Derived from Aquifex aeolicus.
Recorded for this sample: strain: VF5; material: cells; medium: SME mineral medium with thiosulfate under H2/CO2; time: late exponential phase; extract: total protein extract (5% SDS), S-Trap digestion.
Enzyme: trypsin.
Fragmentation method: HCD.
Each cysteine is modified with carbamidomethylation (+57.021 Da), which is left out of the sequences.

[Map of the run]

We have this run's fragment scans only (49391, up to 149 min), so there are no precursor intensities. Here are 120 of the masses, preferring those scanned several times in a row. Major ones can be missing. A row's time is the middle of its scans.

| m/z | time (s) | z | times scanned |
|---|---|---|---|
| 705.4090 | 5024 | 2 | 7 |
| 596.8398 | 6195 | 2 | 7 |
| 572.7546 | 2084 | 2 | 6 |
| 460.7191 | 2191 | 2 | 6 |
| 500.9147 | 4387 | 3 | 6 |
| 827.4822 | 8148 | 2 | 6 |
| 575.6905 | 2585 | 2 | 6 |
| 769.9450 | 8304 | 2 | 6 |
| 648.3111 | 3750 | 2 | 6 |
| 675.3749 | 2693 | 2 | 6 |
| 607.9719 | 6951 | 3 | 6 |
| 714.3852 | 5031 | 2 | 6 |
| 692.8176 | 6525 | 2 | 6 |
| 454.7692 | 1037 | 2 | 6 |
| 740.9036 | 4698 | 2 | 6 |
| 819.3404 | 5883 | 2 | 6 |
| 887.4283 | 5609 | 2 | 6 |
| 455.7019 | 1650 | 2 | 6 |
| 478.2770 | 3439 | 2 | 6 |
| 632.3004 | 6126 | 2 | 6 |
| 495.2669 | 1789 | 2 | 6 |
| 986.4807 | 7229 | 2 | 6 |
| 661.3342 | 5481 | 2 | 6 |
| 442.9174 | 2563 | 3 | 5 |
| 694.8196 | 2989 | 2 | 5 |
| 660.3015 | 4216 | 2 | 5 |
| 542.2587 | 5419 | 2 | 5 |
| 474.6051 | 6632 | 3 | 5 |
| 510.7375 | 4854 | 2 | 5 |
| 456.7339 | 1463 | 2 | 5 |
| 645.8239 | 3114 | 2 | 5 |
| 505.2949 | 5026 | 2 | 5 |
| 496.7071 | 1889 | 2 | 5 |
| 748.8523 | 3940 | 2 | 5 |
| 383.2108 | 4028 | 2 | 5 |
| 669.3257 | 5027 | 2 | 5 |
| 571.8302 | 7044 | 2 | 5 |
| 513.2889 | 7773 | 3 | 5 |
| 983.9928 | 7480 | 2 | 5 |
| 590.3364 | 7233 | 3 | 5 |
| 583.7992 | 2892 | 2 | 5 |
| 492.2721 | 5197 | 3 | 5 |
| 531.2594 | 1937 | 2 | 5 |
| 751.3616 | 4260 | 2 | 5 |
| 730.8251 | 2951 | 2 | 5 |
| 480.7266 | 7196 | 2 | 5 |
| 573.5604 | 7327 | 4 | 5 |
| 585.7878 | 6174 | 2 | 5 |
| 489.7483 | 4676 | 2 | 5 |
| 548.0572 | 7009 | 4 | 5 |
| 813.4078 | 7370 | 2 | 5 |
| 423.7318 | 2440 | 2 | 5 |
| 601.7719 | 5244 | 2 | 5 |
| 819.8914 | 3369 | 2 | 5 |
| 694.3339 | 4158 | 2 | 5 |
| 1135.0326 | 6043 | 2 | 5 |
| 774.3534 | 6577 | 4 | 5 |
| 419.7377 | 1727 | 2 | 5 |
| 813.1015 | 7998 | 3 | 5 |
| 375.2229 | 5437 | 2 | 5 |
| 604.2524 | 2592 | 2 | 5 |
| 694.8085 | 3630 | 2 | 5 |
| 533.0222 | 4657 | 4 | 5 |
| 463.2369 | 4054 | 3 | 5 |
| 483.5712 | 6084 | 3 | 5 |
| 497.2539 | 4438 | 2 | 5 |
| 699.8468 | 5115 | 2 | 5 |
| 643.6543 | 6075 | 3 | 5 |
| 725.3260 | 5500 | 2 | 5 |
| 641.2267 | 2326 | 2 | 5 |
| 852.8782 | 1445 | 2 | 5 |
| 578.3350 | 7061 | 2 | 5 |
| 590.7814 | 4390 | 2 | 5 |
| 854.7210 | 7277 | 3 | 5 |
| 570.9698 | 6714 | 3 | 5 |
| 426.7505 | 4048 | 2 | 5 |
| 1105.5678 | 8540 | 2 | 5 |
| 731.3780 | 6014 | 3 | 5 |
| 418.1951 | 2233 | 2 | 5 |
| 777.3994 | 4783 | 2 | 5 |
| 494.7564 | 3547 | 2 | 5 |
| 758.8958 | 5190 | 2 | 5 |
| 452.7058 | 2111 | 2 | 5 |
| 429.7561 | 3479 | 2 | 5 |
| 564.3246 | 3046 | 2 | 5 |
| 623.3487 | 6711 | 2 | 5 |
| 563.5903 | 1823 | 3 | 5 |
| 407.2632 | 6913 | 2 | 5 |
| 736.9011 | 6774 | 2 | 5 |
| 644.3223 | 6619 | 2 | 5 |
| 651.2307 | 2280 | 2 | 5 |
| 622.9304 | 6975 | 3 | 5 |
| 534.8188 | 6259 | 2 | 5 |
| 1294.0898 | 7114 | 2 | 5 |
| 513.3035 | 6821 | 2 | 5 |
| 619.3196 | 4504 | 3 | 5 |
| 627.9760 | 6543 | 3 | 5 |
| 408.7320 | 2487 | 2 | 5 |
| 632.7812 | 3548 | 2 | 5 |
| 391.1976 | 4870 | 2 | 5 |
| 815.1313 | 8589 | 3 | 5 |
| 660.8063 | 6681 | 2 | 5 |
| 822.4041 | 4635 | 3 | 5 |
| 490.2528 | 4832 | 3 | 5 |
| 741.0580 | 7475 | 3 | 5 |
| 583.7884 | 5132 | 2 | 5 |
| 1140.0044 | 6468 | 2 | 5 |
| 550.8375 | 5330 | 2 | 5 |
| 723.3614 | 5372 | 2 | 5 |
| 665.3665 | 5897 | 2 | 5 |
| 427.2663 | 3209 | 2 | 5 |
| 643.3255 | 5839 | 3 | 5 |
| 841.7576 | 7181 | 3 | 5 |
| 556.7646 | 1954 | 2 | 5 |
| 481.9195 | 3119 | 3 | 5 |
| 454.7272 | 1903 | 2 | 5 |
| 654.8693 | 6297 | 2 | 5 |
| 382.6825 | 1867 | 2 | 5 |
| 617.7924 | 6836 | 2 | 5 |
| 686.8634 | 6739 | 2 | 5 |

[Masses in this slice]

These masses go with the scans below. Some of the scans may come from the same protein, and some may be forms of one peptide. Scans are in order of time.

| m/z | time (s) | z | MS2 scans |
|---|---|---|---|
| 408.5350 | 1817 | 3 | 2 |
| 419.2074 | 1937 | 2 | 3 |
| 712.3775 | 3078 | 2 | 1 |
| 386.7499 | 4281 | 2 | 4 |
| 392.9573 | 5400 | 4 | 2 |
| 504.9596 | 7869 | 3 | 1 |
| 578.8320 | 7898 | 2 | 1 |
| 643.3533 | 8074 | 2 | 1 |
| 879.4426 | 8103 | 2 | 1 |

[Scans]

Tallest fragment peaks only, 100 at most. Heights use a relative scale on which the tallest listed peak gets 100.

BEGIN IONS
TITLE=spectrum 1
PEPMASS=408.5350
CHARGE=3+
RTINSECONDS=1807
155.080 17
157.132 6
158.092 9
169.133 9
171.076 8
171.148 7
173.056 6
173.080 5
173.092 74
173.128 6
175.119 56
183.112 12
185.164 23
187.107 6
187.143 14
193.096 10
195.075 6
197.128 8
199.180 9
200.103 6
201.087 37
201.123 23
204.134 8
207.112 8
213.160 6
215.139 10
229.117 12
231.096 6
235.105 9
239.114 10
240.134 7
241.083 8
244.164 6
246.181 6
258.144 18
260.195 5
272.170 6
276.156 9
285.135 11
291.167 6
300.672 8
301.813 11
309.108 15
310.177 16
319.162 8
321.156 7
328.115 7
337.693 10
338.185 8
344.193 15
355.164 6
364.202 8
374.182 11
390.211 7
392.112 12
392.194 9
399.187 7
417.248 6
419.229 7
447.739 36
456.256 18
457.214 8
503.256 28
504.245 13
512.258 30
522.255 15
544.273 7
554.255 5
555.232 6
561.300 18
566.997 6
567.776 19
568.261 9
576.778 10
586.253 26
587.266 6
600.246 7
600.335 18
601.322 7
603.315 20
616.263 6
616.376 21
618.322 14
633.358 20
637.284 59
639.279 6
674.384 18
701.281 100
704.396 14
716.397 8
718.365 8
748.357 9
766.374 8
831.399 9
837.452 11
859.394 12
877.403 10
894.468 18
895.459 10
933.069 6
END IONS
Marked peaks:
mz,ion
276.156,y2 +EK
561.300,y4 +RE
674.384,y5 +I
337.693,y5²⁺
837.452,y6 +Y
419.229,y6²⁺
894.468,y7 +G
447.739,y7²⁺
512.258,y8²⁺ +E
576.778,y9²⁺ +E
201.087,b2 +AE
258.144,y2-H2O
544.273,y4-NH3
503.256,y8-H2O²⁺
567.776,y9-H2O²⁺
568.261,y9-NH3²⁺
173.092,a2
First choice: AEEGYIREEK
Estimated confidence: 99%
Could also be: nothing close
Protein: Uncharacterized protein aq_754 (aq_754, O66956)

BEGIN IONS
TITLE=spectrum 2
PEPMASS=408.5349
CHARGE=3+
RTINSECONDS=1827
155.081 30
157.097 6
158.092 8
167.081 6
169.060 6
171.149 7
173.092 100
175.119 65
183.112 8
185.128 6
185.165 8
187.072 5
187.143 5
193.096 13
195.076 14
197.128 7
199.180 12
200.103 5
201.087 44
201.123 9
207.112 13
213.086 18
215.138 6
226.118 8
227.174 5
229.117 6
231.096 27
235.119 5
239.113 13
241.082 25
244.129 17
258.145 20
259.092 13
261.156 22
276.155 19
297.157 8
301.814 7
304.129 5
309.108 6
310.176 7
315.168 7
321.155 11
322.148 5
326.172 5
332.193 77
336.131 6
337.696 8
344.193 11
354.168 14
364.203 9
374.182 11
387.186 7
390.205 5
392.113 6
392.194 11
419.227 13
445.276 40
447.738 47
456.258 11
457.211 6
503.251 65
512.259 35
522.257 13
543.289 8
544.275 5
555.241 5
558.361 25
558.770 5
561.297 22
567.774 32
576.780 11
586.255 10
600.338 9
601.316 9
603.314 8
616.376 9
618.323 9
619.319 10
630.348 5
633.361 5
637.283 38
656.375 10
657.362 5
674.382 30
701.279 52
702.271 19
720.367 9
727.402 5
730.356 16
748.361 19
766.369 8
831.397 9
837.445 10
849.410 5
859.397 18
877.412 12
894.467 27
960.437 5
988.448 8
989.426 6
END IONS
The same precursor as scan 1 and at about the same time. Recurring here: scan 1's y5, y5²⁺, y6, y6²⁺, y7, y7²⁺, y8²⁺ and y9²⁺.
Marked peaks:
mz,ion
276.155,y2 +EK
561.297,y4 +RE
674.382,y5 +I
337.696,y5²⁺
837.445,y6 +Y
419.227,y6²⁺
894.467,y7 +G
447.738,y7²⁺
512.259,y8²⁺ +E
576.780,y9²⁺ +E
201.087,b2 +AE
258.145,y2-H2O
387.186,y3-H2O
543.289,y4-H2O
544.275,y4-NH3
656.375,y5-H2O
657.362,y5-NH3
503.251,y8-H2O²⁺
567.774,y9-H2O²⁺
173.092,a2
First choice: AEEGYIREEK
Estimated confidence: 99%
Could also be: nothing close
Protein: Uncharacterized protein aq_754 (aq_754, O66956)

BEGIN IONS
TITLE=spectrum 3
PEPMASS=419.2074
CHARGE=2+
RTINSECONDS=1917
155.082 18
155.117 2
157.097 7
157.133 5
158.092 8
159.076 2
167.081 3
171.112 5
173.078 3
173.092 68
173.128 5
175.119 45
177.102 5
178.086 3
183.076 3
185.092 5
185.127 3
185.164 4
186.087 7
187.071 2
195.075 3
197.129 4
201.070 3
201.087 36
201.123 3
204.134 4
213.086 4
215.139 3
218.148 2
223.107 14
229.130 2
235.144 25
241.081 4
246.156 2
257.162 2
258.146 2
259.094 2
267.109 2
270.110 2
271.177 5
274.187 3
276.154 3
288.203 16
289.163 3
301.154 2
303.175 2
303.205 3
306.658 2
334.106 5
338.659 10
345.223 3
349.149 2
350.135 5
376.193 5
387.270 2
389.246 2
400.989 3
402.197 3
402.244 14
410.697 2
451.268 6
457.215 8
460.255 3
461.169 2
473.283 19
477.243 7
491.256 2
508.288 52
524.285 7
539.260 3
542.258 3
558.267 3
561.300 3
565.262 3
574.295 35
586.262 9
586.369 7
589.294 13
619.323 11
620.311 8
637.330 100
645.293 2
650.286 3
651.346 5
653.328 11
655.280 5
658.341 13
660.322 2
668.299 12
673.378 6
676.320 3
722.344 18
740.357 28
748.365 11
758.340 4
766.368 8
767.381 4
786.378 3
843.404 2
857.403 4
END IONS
Compared with scan 2, this peptide measures about 386.18 Da lighter. Recurring here: scan 2's b2. Shifted by that mass: scan 2's y4 to 175.119 (y1 here), y5 to 288.203 (y2 here), y6 to 451.268 (y3 here), y7 to 508.288 (y4 here).
Marked peaks:
mz,ion
175.119,y1 +R
288.203,y2 +I
451.268,y3 +Y
508.288,y4 +G
637.330,y5 +E
766.368,y6 +E
201.087,b2 +AE
158.092,y1-NH3
271.177,y2-NH3
491.256,y4-NH3
619.323,y5-H2O
748.365,y6-H2O
183.076,b2-H2O
645.293,b6-H2O
173.092,a2
410.697,p-NH3²⁺
159.076,internal-EG-CO
187.071,internal-EG
241.081,internal-EE-H2O
259.094,internal-EE
350.135,internal-EGY
First choice: AEEGYIR
Estimated confidence: 99%
Could also be: nothing close
Protein: Uncharacterized protein aq_754 (aq_754, O66956)

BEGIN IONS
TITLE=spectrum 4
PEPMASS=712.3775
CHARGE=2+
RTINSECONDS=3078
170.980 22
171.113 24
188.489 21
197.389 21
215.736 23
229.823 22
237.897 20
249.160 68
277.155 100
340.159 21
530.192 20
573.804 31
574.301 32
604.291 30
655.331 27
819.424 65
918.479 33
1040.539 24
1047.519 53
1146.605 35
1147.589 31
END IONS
Marked peaks:
mz,ion
604.291,y5
819.424,y7 +SK
918.479,y8 +V
1047.519,y9 +E
1146.605,y10 +V
573.804,y10²⁺
655.331,y11²⁺ +Y
277.155,b2 +LY
249.160,a2
574.301,y10²⁺ 13C
First choice: LYVEVSKEEAQK as its M+1 isotope
Estimated confidence: 99%
Could also be: nothing close
Protein: Uncharacterized protein aq_754 (aq_754, O66956)

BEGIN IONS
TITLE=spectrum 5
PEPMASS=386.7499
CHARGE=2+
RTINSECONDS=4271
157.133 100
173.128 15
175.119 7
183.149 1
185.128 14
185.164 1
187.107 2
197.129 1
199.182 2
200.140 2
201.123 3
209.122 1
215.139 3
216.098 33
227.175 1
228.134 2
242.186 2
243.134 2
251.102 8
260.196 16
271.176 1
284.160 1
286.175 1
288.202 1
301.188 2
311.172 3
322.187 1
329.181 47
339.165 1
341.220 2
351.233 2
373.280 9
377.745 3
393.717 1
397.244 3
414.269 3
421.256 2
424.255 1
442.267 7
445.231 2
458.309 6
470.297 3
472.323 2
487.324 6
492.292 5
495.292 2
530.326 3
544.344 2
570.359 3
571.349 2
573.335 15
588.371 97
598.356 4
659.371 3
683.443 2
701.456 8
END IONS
Marked peaks:
mz,ion
260.196,y2 +LK
373.280,y3 +L
487.324,y4 +N
588.371,y5 +T
701.456,y6 +I
351.233,y6²⁺
185.128,b2 +AI
286.175,b3 +T
242.186,y2-H2O
470.297,y4-NH3
570.359,y5-H2O
571.349,y5-NH3
683.443,y6-H2O
495.292,b5-H2O
157.133,a2
377.745,p-H2O²⁺
197.129,internal-IT-H2O
199.182,internal-LL-CO
200.140,internal-NL-CO
215.139,internal-IT
216.098,internal-TN
227.175,internal-LL
228.134,internal-NL
311.172,internal-ITN-H2O
329.181,internal-ITN
341.220,internal-NLL
442.267,internal-ITNL
First choice: AITNLLK
Estimated confidence: 99%
Could also be: nothing close
Protein: Uncharacterized protein aq_754 (aq_754, O66956)

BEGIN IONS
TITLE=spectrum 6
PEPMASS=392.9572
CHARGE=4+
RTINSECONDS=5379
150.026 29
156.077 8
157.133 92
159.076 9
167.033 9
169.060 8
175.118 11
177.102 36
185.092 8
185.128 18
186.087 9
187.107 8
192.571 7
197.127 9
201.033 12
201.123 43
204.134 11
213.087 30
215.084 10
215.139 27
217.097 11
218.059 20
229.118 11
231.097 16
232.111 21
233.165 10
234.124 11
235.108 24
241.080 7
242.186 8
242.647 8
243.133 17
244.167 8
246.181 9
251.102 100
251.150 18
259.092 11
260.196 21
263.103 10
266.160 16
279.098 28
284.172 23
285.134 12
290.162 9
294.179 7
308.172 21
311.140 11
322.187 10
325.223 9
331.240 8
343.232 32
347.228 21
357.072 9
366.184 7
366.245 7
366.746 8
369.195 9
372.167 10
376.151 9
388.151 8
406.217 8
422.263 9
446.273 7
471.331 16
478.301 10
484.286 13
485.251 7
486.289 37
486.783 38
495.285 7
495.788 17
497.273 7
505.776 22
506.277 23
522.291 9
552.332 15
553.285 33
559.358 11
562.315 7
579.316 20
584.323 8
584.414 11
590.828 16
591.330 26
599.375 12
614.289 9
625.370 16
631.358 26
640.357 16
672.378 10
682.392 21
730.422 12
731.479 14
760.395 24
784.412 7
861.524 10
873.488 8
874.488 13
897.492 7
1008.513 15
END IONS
Marked peaks: none
First choice: not identified

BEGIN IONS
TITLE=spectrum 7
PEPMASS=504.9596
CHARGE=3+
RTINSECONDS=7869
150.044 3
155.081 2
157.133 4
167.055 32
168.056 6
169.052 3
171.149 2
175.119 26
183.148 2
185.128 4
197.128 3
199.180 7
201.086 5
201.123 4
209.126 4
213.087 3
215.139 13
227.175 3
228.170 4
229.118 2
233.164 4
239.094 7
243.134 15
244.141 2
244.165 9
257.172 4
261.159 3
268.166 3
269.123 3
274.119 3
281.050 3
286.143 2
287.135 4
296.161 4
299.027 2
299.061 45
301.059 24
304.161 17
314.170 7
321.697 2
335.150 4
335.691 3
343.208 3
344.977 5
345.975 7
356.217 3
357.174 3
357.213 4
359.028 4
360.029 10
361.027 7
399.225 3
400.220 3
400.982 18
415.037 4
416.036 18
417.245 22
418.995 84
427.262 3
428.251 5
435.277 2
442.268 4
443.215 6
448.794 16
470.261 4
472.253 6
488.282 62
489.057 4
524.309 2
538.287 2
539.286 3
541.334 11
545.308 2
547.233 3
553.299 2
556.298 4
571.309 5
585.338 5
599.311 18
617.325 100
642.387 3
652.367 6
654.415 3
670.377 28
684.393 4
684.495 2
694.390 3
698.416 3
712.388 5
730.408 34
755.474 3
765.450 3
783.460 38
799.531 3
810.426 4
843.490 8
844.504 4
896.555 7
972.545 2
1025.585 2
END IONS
Marked peaks:
mz,ion
175.119,y1 +R
304.161,y2 +E
417.245,y3 +L
209.126,y3²⁺
488.282,y4 +A
617.325,y5 +E
730.408,y6 +L
843.490,y7 +L
228.170,b2 +VK
357.213,b3 +E
428.251,b4 +A
541.334,b5 +I
670.377,b6 +E
335.691,b6²⁺
783.460,b7 +L
1025.585,b9 +LE
287.135,y2-NH3
400.220,y3-NH3
599.311,y5-H2O
524.309,b5-NH3
652.367,b6-H2O
765.450,b7-H2O
157.133,internal-AI-CO
185.128,internal-AI
199.180,internal-LL-CO
201.086,internal-EA
215.139,internal-IE-CO
227.175,internal-LL
243.134,internal-IE
296.161,internal-EAI-H2O
314.170,internal-EAI
356.217,internal-IEL
442.268,internal-KEAI
443.215,internal-EAIE
First choice: VKEAIELLEALER
Estimated confidence: 99%
Could also be: nothing close
Protein: Uncharacterized protein aq_754 (aq_754, O66956)

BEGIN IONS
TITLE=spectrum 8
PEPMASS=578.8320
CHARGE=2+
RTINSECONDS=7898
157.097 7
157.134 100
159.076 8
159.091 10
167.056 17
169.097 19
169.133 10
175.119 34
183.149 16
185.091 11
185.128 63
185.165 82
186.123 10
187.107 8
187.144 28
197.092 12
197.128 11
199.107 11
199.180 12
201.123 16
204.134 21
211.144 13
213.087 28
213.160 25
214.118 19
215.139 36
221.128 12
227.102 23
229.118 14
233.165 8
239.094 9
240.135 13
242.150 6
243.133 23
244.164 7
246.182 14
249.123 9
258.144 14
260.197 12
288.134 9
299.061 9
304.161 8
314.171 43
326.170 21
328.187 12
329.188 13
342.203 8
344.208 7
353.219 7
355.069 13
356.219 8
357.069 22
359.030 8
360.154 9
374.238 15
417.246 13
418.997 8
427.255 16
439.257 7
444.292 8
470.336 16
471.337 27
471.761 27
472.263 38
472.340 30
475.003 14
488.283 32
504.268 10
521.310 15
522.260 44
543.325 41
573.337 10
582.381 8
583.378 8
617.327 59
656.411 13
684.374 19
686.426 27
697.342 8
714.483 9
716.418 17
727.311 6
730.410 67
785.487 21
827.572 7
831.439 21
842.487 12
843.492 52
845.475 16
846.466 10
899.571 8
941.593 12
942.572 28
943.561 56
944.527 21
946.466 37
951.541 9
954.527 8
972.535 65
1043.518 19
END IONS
Compared with scan 7, the neutral mass is about 356.21 Da lighter. The peaks in common include that scan's y1, y2, y3, y4, y5, y6 and y7. Moved by the same mass: that scan's b5 to 185.128 (b2 here), b6 to 314.171 (b3 here), b7 to 427.255 (b4 here).
Marked peaks:
mz,ion
175.119,y1 +R
304.161,y2 +E
417.246,y3 +L
488.283,y4 +A
617.327,y5 +E
730.410,y6 +L
843.492,y7 +L
972.535,y8 +E
185.128,b2 +AI
314.171,b3 +E
427.255,b4 +L
954.527,y8-H2O
157.134,a2
356.219,internal-IEL
First choice: AIELLEALER
Estimated confidence: 99%
Could also be: nothing close
Protein: Uncharacterized protein aq_754 (aq_754, O66956)

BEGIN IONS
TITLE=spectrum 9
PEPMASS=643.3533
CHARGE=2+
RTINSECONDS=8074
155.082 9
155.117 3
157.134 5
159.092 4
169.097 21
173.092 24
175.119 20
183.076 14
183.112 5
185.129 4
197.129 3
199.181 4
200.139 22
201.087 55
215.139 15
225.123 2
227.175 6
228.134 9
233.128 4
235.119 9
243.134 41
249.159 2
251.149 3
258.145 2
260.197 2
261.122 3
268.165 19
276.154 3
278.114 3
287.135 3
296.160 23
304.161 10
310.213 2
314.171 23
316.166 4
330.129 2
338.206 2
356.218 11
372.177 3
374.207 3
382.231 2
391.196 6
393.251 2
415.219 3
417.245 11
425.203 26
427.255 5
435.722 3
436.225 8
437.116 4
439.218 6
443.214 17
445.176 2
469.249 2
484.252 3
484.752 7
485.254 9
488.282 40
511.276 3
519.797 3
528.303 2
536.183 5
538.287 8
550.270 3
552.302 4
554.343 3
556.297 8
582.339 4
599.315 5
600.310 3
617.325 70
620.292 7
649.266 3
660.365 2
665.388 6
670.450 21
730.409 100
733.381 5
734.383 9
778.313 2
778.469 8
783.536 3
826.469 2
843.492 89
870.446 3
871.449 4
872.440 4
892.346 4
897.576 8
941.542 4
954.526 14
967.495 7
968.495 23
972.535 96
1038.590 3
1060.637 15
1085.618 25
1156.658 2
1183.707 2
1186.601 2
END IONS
Relative to scan 8, the neutral mass is about 129.04 Da heavier. Shared peaks include that scan's y1, y2, y3, y4, y5, y6, y7 and y8. Shifted by that mass: that scan's b2 to 314.171 (b3 here), b3 to 443.214 (b4 here), b4 to 556.297 (b5 here).
Marked peaks:
mz,ion
175.119,y1 +R
304.161,y2 +E
417.245,y3 +L
488.282,y4 +A
617.325,y5 +E
730.409,y6 +L
843.492,y7 +L
972.535,y8 +E
1085.618,y9 +I
1156.658,y10 +A
201.087,b2 +EA
314.171,b3 +I
443.214,b4 +E
556.297,b5 +L
287.135,y2-NH3
599.315,y5-H2O
826.469,y7-NH3
954.526,y8-H2O
183.076,b2-H2O
296.160,b3-H2O
425.203,b4-H2O
538.287,b5-H2O
173.092,a2
415.219,a4
528.303,a5
157.134,internal-AI-CO
185.129,internal-AI
199.181,internal-LL-CO
215.139,internal-IE-CO
225.123,internal-IE-H2O
227.175,internal-LL
243.134,internal-IE
338.206,internal-IEL-H2O
356.218,internal-IEL
427.255,internal-AIEL
First choice: EAIELLEALER
Estimated confidence: 99%
Could also be: nothing close
Protein: Uncharacterized protein aq_754 (aq_754, O66956)
Probably mixed in: M[+15.9949]ECVLENPYILIYEK, charge 3, m/z 643.98; its peaks: y2 276.154, b3 437.116, y3 439.218, b4 536.183, y4 552.302, b5 649.266, y5 665.388, b6 778.313, y6 778.469, y8 1038.590

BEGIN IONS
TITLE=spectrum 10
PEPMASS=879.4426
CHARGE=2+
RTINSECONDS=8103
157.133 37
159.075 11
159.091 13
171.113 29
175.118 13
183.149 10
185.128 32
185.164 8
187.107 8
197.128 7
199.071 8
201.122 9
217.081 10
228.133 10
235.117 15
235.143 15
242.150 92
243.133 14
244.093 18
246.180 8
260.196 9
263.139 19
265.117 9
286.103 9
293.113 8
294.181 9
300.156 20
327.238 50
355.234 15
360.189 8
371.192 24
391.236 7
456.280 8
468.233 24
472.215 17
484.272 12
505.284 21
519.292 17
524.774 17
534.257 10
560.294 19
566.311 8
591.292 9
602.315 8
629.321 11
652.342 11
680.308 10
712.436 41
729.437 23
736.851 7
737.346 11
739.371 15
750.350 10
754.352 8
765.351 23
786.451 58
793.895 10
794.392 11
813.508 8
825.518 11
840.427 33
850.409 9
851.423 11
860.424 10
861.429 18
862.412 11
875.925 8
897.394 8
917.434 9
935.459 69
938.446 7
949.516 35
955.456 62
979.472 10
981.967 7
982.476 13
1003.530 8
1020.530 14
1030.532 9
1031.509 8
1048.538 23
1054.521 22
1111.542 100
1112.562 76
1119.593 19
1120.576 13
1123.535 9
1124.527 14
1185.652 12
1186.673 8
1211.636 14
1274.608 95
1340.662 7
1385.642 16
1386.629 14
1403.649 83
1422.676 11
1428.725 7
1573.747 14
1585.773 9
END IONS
Marked peaks:
mz,ion
260.196,y2 +LK
391.236,y3 +M
505.284,y4 +N
652.342,y5 +F
739.371,y6 +S
840.427,y7 +T
955.456,y8 +D
1054.521,y9 +V
1111.542,y10 +G
1274.608,y11 +Y
1403.649,y12 +E
1573.747,y14 +GI
185.128,b2 +AL
242.150,b3 +G
355.234,b4 +I
484.272,b5 +E
1385.642,y12-H2O
1386.629,y12-NH3
750.350,y13-NH3²⁺
629.321,b6-H2O
157.133,a2
327.238,a4
456.280,a5
300.156,internal-GIE
First choice: ALGIEYGVDTSFNMLK
Estimated confidence: 99%
Could also be: nothing close
Protein: Methyltransferase type 11 domain-containing protein (aq_1270, O67307)

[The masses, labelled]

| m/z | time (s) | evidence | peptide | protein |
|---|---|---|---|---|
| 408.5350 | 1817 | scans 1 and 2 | AEEGYIREEK | aq_754 |
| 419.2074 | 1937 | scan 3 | AEEGYIR | aq_754 |
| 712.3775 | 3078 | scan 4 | LYVEVSKEEAQK as its M+1 isotope | aq_754 |
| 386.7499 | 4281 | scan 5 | AITNLLK | aq_754 |
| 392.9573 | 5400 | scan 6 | no label | - |
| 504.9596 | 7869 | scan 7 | VKEAIELLEALER | aq_754 |
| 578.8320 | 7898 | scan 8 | AIELLEALER | aq_754 |
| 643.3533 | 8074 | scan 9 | EAIELLEALER | aq_754 |
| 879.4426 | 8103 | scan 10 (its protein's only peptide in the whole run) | ALGIEYGVDTSFNMLK | Methyltransferase type 11 domain-containing protein (O67307) (rests on one peptide) |

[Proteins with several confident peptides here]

- Scans 1, 2, 3, 4, 5, 7, 8 and 9: 7 peptides of Uncharacterized protein aq_754 (aq_754, O66956). These scans cover residues 7-13, 22-44 and 74-85 of its 99 residues.